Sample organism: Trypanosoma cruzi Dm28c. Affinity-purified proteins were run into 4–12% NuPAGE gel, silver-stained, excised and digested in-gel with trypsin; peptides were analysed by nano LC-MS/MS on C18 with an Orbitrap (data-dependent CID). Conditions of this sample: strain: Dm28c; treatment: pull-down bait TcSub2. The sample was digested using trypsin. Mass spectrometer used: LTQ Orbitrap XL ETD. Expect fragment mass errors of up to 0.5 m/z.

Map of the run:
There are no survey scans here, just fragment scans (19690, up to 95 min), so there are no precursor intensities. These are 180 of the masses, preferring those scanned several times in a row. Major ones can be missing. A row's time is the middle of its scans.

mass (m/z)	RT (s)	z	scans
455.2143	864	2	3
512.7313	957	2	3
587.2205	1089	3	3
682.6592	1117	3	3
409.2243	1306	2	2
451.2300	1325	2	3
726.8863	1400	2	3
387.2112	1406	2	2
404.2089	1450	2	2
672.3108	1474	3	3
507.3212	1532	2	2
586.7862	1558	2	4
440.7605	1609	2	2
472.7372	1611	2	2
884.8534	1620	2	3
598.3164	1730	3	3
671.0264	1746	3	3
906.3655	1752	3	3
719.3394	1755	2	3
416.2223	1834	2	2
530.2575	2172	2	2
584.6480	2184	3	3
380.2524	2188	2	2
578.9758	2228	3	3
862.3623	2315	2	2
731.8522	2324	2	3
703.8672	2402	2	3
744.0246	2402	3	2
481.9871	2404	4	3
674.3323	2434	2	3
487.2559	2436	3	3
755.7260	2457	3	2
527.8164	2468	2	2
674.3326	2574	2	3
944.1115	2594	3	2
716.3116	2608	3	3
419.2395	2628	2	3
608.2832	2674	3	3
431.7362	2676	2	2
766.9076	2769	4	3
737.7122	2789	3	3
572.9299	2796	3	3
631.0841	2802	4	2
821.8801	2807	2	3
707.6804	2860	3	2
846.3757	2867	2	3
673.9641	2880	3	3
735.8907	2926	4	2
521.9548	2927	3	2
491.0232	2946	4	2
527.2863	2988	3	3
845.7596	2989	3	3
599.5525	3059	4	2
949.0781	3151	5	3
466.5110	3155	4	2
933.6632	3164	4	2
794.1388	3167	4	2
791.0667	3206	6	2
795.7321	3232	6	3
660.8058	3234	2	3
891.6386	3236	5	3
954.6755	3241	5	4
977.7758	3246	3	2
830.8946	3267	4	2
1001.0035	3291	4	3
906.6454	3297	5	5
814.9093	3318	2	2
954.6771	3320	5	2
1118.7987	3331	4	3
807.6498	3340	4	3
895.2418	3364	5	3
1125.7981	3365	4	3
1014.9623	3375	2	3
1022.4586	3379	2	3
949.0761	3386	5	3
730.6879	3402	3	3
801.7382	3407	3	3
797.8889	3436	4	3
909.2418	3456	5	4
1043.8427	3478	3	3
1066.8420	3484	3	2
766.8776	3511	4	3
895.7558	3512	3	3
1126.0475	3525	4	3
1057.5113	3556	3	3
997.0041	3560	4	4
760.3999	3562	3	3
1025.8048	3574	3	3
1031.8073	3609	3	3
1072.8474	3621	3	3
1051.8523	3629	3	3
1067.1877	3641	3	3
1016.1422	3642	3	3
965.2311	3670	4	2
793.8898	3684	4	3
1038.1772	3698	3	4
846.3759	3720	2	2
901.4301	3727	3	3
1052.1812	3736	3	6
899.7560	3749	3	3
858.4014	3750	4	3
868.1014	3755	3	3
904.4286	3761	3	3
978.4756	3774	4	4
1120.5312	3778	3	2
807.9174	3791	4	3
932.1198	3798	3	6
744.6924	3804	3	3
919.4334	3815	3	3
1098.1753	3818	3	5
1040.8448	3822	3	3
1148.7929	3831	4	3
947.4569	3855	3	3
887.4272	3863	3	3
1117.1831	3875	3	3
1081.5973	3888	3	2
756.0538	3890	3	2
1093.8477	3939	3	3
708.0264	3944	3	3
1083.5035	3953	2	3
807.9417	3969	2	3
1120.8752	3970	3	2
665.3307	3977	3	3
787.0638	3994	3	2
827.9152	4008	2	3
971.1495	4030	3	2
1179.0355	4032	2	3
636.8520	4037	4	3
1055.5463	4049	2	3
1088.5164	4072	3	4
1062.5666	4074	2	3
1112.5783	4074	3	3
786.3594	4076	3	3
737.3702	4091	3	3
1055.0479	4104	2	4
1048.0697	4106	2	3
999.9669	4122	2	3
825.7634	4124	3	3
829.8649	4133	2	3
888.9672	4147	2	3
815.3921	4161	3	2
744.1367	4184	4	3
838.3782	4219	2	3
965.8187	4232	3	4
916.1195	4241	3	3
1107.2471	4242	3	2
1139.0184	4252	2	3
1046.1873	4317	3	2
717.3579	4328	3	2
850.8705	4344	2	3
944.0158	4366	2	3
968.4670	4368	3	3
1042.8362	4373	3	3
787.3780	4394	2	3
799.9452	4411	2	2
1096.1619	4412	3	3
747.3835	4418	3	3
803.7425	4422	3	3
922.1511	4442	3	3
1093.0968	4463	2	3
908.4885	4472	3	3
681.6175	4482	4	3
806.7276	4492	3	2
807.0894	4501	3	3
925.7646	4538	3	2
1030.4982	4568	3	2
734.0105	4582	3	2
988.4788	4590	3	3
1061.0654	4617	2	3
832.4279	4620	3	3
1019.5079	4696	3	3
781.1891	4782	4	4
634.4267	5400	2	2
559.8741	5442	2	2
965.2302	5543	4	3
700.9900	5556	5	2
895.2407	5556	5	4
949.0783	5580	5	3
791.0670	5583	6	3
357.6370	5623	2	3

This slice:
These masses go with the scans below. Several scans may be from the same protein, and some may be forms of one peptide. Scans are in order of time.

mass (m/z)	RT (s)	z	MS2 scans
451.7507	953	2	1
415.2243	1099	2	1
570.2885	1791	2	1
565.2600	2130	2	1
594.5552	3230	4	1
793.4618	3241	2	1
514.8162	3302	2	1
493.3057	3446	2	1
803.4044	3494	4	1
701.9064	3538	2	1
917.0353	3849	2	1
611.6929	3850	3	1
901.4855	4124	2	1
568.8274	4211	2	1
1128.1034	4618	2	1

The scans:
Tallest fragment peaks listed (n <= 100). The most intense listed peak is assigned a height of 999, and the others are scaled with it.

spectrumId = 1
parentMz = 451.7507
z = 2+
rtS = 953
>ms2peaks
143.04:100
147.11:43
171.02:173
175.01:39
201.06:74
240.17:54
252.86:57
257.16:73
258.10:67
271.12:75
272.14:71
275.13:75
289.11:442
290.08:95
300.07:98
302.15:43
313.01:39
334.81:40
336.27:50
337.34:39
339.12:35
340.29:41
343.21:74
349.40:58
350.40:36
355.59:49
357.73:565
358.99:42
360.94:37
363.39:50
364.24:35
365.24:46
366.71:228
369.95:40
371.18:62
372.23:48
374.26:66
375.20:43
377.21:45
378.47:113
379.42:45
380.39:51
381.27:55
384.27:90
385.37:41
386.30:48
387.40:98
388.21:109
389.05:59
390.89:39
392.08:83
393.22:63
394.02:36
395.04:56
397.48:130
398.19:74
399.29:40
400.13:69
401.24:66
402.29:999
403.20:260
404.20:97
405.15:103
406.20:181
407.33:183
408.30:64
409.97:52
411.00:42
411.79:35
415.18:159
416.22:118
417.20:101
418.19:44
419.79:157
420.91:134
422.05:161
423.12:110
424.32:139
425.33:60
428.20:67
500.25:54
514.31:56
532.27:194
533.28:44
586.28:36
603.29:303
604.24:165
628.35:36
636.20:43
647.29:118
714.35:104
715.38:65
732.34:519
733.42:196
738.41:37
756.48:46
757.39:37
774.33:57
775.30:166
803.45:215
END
Fragment ions:
y1	147.11
y2	275.13
y3	403.20
y4	532.27
y5	603.29
y6	732.34
y6++	366.71
y7	803.45
y7++	402.29
b2	171.02
b3	300.07
b4	371.18
b5	500.25
b6	628.35
y2-H2O	257.16
y5-NH3	586.28
y6-H2O	714.35
y6-H2O++	357.73
b7-H2O	738.41
a2	143.04
y3 M+1	404.20
y4 M+1	533.28
y6 M+1	733.42
Leading candidate: VAEAEKQK (0.99)
From: R27-2 protein, putative (Tc00.1047053506811.160, Q4DV01)

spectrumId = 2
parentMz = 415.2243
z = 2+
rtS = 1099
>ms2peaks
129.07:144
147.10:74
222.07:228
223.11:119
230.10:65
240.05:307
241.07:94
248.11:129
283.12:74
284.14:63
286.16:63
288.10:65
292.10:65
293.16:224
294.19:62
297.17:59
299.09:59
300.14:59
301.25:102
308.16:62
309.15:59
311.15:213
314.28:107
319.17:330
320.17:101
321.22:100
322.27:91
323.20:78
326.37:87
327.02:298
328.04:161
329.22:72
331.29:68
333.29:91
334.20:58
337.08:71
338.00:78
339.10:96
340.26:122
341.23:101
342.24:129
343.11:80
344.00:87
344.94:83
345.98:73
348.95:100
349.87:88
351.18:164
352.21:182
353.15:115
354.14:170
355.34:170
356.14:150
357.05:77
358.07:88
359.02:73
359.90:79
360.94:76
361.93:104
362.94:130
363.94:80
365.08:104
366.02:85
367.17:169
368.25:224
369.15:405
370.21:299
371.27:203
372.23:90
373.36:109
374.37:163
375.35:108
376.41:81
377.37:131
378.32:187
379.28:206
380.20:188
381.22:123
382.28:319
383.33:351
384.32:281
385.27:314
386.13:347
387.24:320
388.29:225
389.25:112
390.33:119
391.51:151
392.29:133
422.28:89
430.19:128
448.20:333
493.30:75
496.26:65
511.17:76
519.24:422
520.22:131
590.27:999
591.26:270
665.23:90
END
Fragment ions:
y1	147.10
y2	248.11
y3	319.17
y4	448.20
y5	519.24
y6	590.27
b2	240.05
b3	311.15
b4	382.28
b5	511.17
y1-H2O	129.07
y2-H2O	230.10
y4-H2O	430.19
b2-H2O	222.07
b3-H2O	293.16
b5-H2O	493.30
a3	283.12
y5 M+1	520.22
y6 M+1	591.26
Leading candidate: (-17.03)-QKAAEATK (0.99)
From: R27-2 protein, putative (Tc00.1047053506811.160, Q4DV01)

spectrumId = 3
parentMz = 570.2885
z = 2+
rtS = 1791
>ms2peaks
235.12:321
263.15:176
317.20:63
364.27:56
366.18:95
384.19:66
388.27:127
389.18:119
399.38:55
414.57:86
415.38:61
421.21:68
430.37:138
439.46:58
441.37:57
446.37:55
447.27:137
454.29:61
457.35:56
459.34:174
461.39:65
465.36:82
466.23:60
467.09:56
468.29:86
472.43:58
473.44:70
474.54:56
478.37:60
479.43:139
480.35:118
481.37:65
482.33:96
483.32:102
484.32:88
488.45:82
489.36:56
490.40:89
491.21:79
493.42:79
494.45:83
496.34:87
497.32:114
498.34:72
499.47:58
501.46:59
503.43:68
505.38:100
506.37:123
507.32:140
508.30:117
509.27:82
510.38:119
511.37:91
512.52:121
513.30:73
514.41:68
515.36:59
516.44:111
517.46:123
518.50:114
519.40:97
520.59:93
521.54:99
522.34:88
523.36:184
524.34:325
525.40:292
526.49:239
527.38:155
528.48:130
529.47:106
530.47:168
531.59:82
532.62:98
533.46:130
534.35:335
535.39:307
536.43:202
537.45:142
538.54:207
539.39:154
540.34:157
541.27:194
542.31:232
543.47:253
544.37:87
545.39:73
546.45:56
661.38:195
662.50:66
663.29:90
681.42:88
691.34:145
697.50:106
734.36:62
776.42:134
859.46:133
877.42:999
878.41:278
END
Fragment ions:
y3	317.20
y4	388.27
y5	459.34
y7	661.38
y8	776.42
y9	877.42
b2	263.15
b3	364.27
b6	681.42
y6-H2O	542.31
y9-H2O	859.46
b6-H2O	663.29
b7-H2O	734.36
a2	235.12
y7 M+1	662.50
y9 M+1	878.41
Leading candidate: YVTDTTAAAAR (0.99)
From: Fe2OG dioxygenase domain-containing protein (TCDM_06638, V5BGC6)

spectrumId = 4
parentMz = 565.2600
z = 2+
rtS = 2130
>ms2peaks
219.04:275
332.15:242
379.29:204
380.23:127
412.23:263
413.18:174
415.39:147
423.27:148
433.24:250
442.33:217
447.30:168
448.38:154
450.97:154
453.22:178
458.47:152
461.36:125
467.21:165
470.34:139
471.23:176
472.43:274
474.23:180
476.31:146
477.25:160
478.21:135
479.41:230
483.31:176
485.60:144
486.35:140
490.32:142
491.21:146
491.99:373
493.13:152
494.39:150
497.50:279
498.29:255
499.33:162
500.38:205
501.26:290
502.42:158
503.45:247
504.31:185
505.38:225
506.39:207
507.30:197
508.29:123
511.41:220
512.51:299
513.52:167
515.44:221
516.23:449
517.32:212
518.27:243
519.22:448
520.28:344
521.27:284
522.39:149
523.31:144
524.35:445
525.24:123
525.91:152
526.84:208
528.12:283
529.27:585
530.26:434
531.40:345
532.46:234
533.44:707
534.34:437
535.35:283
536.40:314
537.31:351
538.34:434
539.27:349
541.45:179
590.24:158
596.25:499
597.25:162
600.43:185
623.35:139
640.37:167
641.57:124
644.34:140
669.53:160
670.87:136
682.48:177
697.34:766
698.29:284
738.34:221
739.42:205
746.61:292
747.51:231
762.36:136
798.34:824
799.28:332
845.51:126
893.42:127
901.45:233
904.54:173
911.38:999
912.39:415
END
Fragment ions:
y3	379.29
y4	539.27
y5	596.25
y6	697.34
y7	798.34
y8	911.38
b2	219.04
b3	332.15
b4	433.24
b5-H2O	516.23
y5 M+1	597.25
y6 M+1	698.29
y7 M+1	799.28
y8 M+1	912.39
Leading candidate: AM(+15.99)LTTGC(+57.02)GFR (0.99)
From: 40S ribosomal protein S27 (TCDM_14332, V5BWH4)

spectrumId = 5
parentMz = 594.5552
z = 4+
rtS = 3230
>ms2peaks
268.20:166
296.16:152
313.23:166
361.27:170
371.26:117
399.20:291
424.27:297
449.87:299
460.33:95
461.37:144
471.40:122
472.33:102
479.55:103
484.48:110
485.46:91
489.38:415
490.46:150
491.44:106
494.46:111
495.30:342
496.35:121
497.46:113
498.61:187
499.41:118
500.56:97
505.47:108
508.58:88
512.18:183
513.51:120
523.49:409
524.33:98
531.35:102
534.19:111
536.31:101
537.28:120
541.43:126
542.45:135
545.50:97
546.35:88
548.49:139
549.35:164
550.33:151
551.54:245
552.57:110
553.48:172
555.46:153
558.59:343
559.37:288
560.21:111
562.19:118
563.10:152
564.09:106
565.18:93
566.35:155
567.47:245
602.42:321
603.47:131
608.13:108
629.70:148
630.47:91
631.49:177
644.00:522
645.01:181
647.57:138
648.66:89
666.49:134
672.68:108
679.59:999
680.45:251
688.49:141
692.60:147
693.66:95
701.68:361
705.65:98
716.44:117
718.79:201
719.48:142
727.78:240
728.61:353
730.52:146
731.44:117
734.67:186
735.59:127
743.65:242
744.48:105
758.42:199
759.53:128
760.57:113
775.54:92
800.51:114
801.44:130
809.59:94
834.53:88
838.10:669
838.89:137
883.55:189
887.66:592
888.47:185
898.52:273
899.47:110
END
Fragment ions:
y3	361.27
y4	489.38
y5	602.42
y7	758.42
y14++	775.54
b4	399.20
b16++	838.10
b17++	887.66
y6 or b20+++	701.68
y4 M+1	490.46
y5 M+1	603.47
Leading candidate: FHGGSKPDLADLDTYGVLQSVR (0.99)
From: Glutaredoxin domain-containing protein (TCDM_06702, V5DC17)

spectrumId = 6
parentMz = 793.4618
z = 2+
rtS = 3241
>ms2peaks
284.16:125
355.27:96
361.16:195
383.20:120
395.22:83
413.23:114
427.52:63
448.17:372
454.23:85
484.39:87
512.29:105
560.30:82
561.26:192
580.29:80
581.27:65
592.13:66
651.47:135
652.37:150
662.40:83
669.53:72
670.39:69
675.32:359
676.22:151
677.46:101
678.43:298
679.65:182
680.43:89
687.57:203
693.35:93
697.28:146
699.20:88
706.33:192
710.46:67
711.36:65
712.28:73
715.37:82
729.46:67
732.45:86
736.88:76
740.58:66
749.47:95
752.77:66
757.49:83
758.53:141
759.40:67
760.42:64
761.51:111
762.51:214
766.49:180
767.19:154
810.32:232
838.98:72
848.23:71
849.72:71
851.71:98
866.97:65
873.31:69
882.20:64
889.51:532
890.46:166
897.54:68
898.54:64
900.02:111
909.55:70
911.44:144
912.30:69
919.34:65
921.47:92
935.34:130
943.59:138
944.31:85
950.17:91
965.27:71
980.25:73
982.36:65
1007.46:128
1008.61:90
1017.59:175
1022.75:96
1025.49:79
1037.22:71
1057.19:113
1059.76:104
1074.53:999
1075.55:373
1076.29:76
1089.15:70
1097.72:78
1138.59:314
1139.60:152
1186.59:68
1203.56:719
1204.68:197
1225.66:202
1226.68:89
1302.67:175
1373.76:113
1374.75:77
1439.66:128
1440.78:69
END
Fragment ions:
y3	361.16
y4	448.17
y5	561.26
y6	675.32
y8	889.51
y9	1017.59
y10	1074.53
y11	1203.56
y12	1302.67
y13	1373.76
y13++	687.57
y14++	736.88
b3	284.16
b4	383.20
b5	512.29
b7	697.28
b8	810.32
b9	911.44
b10	1025.49
b11	1138.59
b12	1225.66
b14	1439.66
y11-NH3	1186.59
b10-H2O	1007.46
a4	355.27
y6 M+1	676.22
y8 M+1	890.46
b9 M+1	912.30
b10-H2O M+1	1008.61
y10 M+1	1075.55
b11 M+1	1139.60
y11 M+1	1204.68
b12 M+1	1226.68
y13 M+1	1374.75
b14 M+1	1440.78
Leading candidate: LVAVEGQLTNISTLK (0.99)
From: ATP synthase F1 subunit gamma protein (TCDM_04251, V5BLX9)

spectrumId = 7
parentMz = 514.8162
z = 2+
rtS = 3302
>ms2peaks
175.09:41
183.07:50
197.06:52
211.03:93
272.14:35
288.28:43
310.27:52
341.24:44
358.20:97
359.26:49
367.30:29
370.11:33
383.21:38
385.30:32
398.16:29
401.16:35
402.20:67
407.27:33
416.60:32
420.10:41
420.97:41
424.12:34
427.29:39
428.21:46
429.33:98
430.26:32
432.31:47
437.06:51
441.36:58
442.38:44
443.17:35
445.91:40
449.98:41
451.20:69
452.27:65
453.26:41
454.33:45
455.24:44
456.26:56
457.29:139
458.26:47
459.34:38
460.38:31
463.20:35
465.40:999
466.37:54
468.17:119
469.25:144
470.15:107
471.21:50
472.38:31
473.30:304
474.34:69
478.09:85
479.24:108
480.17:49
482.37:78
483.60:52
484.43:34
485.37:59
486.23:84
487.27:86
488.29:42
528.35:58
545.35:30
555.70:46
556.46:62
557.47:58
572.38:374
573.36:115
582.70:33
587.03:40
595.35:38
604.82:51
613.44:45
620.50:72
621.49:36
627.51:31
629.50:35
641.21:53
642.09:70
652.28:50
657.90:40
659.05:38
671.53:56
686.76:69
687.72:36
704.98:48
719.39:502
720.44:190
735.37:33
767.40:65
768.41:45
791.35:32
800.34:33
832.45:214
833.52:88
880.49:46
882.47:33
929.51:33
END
Fragment ions:
y1	175.09
y2	288.28
y3	402.20
y4	473.30
y5	572.38
y6	719.39
y7	832.45
y8++	465.40
b2	197.06
b3	310.27
b4	457.29
b5	556.46
a4	429.33
b4 M+1	458.26
y4 M+1	474.34
y5 M+1	573.36
y6 M+1	720.44
y7 M+1	833.52
Leading candidate: VPLFVANLR (0.99)
From: Hexosyltransferase (C4B63_38g180, A0A2V2V7U4)

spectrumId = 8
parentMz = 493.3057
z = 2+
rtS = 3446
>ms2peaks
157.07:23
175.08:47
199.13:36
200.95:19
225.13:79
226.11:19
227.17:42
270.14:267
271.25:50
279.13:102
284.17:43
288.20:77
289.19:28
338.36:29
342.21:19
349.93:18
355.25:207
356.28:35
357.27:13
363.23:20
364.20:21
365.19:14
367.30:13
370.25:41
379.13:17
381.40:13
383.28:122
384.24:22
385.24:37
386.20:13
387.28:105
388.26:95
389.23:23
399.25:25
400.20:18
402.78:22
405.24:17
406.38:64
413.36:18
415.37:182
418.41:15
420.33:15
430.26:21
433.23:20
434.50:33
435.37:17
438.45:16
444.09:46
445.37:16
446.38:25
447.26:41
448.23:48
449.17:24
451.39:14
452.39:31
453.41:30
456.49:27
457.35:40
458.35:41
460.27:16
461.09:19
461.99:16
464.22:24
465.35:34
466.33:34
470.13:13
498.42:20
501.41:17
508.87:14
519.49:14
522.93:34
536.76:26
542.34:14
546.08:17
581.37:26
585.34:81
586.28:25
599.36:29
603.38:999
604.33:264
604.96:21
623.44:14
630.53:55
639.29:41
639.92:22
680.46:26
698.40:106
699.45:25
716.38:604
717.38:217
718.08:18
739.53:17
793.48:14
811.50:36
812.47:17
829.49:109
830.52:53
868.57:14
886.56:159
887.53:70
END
Fragment ions:
y1	175.08
y2	288.20
y3	387.28
y5	603.38
y6	716.38
y7	829.49
y7++	415.37
y8	886.56
b3	270.14
b4	383.28
b5	498.42
b6	599.36
b7	698.40
y3-NH3	370.25
y5-H2O	585.34
b6-H2O	581.37
b7-H2O	680.46
a4	355.25
b4 M+1	384.24
y5 M+1	604.33
y6 M+1	717.38
y7 M+1	830.52
y8 M+1	887.53
Leading candidate: VGLLDTVIR (0.99)
From: Uncharacterized protein (TCDM_02414, V5BWG3)

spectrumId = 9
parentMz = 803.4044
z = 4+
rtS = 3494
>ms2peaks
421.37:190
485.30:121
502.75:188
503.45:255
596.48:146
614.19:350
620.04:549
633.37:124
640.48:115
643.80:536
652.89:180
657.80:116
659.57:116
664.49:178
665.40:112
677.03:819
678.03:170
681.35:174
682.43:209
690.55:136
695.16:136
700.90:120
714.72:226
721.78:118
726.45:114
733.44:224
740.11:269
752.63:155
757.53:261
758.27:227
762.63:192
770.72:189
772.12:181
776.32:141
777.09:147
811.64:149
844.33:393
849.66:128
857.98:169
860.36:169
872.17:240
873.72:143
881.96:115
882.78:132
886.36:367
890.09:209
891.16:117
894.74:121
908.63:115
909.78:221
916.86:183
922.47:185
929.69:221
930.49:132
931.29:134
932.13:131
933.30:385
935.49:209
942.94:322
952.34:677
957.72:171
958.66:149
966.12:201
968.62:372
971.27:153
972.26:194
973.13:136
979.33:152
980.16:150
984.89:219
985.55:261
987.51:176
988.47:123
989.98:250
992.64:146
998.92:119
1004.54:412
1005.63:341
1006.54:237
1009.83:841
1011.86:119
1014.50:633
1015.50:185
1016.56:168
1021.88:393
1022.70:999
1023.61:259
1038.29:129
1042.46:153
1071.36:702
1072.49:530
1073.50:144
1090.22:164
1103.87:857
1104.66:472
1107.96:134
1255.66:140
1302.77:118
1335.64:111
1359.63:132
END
Fragment ions: none made
Leading candidate: unidentified

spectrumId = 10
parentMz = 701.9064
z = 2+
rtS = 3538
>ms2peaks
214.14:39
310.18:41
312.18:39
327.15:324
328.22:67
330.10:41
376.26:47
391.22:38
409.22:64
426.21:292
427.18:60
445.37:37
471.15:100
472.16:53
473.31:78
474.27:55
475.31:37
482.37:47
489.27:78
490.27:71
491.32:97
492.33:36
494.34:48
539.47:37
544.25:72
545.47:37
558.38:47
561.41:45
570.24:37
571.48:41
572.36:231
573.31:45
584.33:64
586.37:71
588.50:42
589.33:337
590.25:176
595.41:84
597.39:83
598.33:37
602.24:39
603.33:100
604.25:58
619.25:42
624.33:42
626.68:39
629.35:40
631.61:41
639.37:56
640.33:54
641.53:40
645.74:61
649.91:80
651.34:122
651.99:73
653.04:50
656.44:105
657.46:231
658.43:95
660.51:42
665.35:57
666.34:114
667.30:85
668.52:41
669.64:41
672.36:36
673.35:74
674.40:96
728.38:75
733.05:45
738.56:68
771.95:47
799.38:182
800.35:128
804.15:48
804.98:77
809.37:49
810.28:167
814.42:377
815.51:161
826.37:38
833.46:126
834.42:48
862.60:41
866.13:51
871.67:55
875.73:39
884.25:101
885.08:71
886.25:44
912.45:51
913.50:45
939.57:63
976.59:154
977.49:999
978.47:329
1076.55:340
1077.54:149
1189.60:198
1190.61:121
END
Fragment ions:
y4	491.32
y5	604.25
y7	814.42
y8	977.49
y9	1076.55
y10	1189.60
y10++	595.41
b2	214.14
b3	327.15
b4	426.21
b5	589.33
b7	799.38
b8	912.45
b3-NH3	310.18
b4-NH3	409.22
b5-NH3	572.36
a6	674.40
b4 M+1	427.18
y4 M+1	492.33
b5-NH3 M+1	573.31
y7 M+1	815.51
y8 M+1	978.47
y9 M+1	1077.54
y10 M+1	1190.61
Leading candidate: NVLVYIPITTNR (0.85); alternatively NVLVYPIITTNR (0.15)
The peaks leave doubt about the order of one residue pair.
From: ATP synthase F1 subunit gamma protein (TCDM_04251, V5BLX9)

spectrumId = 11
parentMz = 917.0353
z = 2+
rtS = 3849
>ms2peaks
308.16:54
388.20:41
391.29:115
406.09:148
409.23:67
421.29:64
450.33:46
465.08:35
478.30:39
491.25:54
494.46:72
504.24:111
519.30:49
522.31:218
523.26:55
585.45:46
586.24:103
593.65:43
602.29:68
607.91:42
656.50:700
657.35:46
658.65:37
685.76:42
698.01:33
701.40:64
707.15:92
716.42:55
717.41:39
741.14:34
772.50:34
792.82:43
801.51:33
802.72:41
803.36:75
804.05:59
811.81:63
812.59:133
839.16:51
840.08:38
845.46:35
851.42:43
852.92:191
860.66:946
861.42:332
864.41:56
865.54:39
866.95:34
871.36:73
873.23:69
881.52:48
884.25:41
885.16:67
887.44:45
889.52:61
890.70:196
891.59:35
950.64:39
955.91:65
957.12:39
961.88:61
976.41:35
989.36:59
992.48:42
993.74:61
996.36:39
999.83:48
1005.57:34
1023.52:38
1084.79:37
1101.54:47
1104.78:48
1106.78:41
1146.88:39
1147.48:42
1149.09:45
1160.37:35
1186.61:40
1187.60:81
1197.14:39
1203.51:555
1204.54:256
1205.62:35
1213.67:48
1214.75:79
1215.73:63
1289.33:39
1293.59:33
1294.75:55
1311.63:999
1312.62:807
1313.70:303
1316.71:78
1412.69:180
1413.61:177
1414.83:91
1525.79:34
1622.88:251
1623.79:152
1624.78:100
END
Fragment ions:
y9	861.42
y13	1311.63
y13++	656.50
y14	1412.69
y14++	707.15
y15	1525.79
y16	1622.88
y17++	860.66
b3	308.16
b4	421.29
b5	522.31
b12	1213.67
y13-NH3	1294.75
b5-H2O	504.24
b5 M+1	523.26
y13 M+1	1312.62
y14 M+1	1413.61
y16 M+1	1623.79
Leading candidate: LPPITPPQQGALFALAAK (0.99)
From: Uncharacterized protein (TCDM_02414, V5BWG3)

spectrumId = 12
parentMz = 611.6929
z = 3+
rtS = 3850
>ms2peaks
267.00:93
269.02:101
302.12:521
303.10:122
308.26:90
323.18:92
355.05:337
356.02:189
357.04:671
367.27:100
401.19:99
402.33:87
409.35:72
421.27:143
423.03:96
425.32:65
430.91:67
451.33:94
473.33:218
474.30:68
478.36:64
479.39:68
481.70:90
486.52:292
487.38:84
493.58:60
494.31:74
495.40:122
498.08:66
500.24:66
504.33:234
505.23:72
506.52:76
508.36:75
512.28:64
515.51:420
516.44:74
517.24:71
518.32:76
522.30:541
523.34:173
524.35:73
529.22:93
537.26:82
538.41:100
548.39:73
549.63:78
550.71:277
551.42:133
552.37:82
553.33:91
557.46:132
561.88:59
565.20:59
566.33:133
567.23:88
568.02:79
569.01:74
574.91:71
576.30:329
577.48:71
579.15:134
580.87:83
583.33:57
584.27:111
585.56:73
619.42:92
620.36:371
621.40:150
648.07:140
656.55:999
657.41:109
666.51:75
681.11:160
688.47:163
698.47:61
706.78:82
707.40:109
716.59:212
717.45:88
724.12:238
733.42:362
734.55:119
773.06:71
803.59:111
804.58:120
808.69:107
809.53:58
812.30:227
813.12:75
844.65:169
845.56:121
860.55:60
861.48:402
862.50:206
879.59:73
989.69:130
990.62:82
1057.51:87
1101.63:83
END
Same neutral mass as scan 11, at another charge and at about the same time. Recurring here: scan 11's b3, b4, b5, y9, y13++ and y17++.
Fragment ions:
y5	473.33
y6	620.36
y7	733.42
y7++	367.27
y8	804.58
y9	861.48
y10	989.69
y10++	495.40
y13++	656.55
y16++	812.30
y17++	860.55
b3	308.26
b4	421.27
b5	522.30
b6	619.42
b10++	515.51
b13++	681.11
b14++	716.59
b15++	773.06
b16++	808.69
b5-H2O	504.33
a5	494.31
a7	688.47
y5 M+1	474.30
b5-H2O M+1	505.23
b5 M+1	523.34
y6 M+1	621.40
y7 M+1	734.55
y9 M+1	862.50
y10 M+1	990.62
Leading candidate: LPPITPPQQGALFALAAK (0.99)
From: Uncharacterized protein (TCDM_02414, V5BWG3)

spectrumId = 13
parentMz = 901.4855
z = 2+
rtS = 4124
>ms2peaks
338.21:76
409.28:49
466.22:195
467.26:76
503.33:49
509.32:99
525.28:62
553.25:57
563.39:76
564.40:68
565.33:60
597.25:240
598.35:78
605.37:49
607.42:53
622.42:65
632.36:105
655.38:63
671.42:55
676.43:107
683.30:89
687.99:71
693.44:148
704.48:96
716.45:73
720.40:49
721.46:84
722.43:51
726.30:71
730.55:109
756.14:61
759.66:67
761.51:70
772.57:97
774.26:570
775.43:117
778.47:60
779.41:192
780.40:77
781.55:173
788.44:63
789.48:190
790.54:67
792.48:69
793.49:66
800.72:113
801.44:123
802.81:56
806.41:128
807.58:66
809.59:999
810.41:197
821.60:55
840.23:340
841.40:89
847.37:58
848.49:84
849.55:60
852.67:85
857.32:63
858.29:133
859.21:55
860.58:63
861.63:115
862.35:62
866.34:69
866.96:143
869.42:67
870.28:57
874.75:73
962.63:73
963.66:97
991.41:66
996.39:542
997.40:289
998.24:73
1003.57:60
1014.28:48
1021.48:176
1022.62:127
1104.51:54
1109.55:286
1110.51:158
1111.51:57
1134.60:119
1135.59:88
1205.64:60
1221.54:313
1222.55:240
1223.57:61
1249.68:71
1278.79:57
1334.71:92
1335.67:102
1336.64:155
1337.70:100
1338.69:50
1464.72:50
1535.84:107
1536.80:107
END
Fragment ions:
y2	338.21
y3	409.28
y5	597.25
y6	726.30
y7	840.23
y9	996.39
y10	1109.55
y11	1222.55
y15++	809.59
b7	693.44
b8	806.41
b10	962.63
b12	1205.64
b15	1464.72
b6-NH3	563.39
b7-NH3	676.43
b8-H2O	788.44
b8-NH3	789.48
a8	778.47
y4 or b5	466.22
y12 or b13	1336.64
y5 M+1	598.35
b8-NH3 M+1	790.54
b8 M+1	807.58
y7 M+1	841.40
y9 M+1	997.40
y10 M+1	1110.51
y11 M+1	1223.57
Leading candidate: ALPALNLLVGNEMGAYR (0.98)
From: Uncharacterized protein (TCDM_02414, V5BWG3)

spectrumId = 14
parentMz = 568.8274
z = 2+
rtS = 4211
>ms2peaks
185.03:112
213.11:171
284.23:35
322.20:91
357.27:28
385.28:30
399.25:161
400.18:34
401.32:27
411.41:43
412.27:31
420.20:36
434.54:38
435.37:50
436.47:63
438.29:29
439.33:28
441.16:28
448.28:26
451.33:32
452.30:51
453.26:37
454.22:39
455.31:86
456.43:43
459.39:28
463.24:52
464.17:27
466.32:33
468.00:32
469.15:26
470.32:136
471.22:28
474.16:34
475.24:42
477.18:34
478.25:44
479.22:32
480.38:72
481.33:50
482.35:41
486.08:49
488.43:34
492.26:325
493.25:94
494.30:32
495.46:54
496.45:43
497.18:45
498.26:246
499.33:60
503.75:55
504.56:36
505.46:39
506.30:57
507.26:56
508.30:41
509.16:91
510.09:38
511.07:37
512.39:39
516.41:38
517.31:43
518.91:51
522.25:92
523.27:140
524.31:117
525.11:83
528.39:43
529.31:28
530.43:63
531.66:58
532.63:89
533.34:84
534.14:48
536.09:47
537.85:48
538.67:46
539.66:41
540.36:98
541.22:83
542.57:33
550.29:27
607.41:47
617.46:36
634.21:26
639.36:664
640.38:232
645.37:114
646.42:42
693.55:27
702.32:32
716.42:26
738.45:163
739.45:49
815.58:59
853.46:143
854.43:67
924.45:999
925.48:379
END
Fragment ions:
y2	322.20
y3	435.37
y4	492.26
y5	639.36
y6	738.45
y7	853.46
y8	924.45
b2	213.11
b3	284.23
b4	399.25
b5	498.26
b6	645.37
b7	702.32
y4-NH3	475.24
b5-H2O	480.38
a2	185.03
a5	470.32
b4 M+1	400.18
y4 M+1	493.25
b5 M+1	499.33
y5 M+1	640.38
b6 M+1	646.42
y6 M+1	739.45
y7 M+1	854.43
y8 M+1	925.48
Leading candidate: LVADVFGLFR (0.99)
From: Cullin-like protein (TCDM_04781, V5B0B0)

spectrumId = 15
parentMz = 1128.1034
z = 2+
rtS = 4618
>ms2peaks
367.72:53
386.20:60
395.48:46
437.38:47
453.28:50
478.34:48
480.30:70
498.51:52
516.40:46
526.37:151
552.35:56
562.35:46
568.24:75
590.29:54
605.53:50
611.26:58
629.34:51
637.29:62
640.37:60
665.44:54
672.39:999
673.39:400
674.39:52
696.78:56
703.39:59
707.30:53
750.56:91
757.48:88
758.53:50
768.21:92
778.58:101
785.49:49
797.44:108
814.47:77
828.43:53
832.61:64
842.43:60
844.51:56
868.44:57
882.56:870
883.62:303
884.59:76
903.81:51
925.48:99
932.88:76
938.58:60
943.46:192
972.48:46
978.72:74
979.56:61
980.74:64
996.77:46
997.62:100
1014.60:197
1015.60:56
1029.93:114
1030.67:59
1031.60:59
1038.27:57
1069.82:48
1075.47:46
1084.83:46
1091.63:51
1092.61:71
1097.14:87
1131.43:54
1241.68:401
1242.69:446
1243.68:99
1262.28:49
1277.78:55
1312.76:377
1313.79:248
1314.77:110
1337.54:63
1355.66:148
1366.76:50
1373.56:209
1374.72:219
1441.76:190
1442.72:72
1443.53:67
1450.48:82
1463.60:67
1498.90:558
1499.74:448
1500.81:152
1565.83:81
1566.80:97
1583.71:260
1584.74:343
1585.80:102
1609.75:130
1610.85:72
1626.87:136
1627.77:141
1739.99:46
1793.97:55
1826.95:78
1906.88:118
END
Fragment ions:
y6	672.39
y7	785.49
y8	882.56
y11	1241.68
y12	1312.76
y13	1441.76
y14	1498.90
y15	1626.87
y16	1739.99
y17	1826.95
b5	516.40
b6	629.34
b7	757.48
b8	814.47
b9	943.46
b10	1014.60
b13	1373.56
b15	1583.71
b17	1793.97
b18	1906.88
y15-NH3	1609.75
b6-H2O	611.26
b8-NH3	797.44
b9-H2O	925.48
b13-H2O	1355.66
b15-H2O	1565.83
b15-NH3	1566.80
y6 M+1	673.39
b7 M+1	758.53
y8 M+1	883.62
b10 M+1	1015.60
y12 M+1	1313.79
b13 M+1	1374.72
y14 M+1	1499.74
y15-NH3 M+1	1610.85
y15 M+1	1627.77
Leading candidate: LIDSSLQGEADPFPIPLLAMK (0.98)
From: Uncharacterized protein (TCDM_02414, V5BWG3)

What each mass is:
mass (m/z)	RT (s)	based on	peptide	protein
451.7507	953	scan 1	VAEAEKQK	R27-2 protein, putative (Q4DV01)
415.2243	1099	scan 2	(-17.03)-QKAAEATK	R27-2 protein, putative (Q4DV01)
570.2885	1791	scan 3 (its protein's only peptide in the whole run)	YVTDTTAAAAR	Fe2OG dioxygenase domain-containing protein (V5BGC6) (rests on one peptide)
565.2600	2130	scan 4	AM(+15.99)LTTGC(+57.02)GFR	40S ribosomal protein S27 (V5BWH4)
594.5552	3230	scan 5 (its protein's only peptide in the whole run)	FHGGSKPDLADLDTYGVLQSVR	Glutaredoxin domain-containing protein (V5DC17) (rests on one peptide)
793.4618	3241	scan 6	LVAVEGQLTNISTLK	ATP synthase F1 subunit gamma protein (V5BLX9)
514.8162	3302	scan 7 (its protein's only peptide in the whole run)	VPLFVANLR	Hexosyltransferase (A0A2V2V7U4) (rests on one peptide)
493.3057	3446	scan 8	VGLLDTVIR	Uncharacterized protein (V5BWG3)
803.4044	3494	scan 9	unassigned	-
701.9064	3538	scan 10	NVLVYIPITTNR	ATP synthase F1 subunit gamma protein (V5BLX9)
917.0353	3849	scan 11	LPPITPPQQGALFALAAK	Uncharacterized protein (V5BWG3)
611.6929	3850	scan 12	LPPITPPQQGALFALAAK	Uncharacterized protein (V5BWG3)
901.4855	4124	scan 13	ALPALNLLVGNEMGAYR	Uncharacterized protein (V5BWG3)
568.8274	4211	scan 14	LVADVFGLFR	Cullin-like protein (V5B0B0)
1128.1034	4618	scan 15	LIDSSLQGEADPFPIPLLAMK	Uncharacterized protein (V5BWG3)

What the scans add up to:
- Scans 1 and 2: 2 peptides of R27-2 protein, putative (Tc00.1047053506811.160, Q4DV01). These scans cover residues 203-218 of its 1138 residues.
- Scans 6 and 10: 2 peptides of ATP synthase F1 subunit gamma protein (TCDM_04251, V5BLX9). These scans cover residues 70-81 and 243-257 of its 306 residues.
- Scans 8, 11, 12, 13 and 15: 4 peptides of Uncharacterized protein (TCDM_02414, V5BWG3). These scans cover residues 34-51, 161-181, 373-381 and 486-502 of its 574 residues.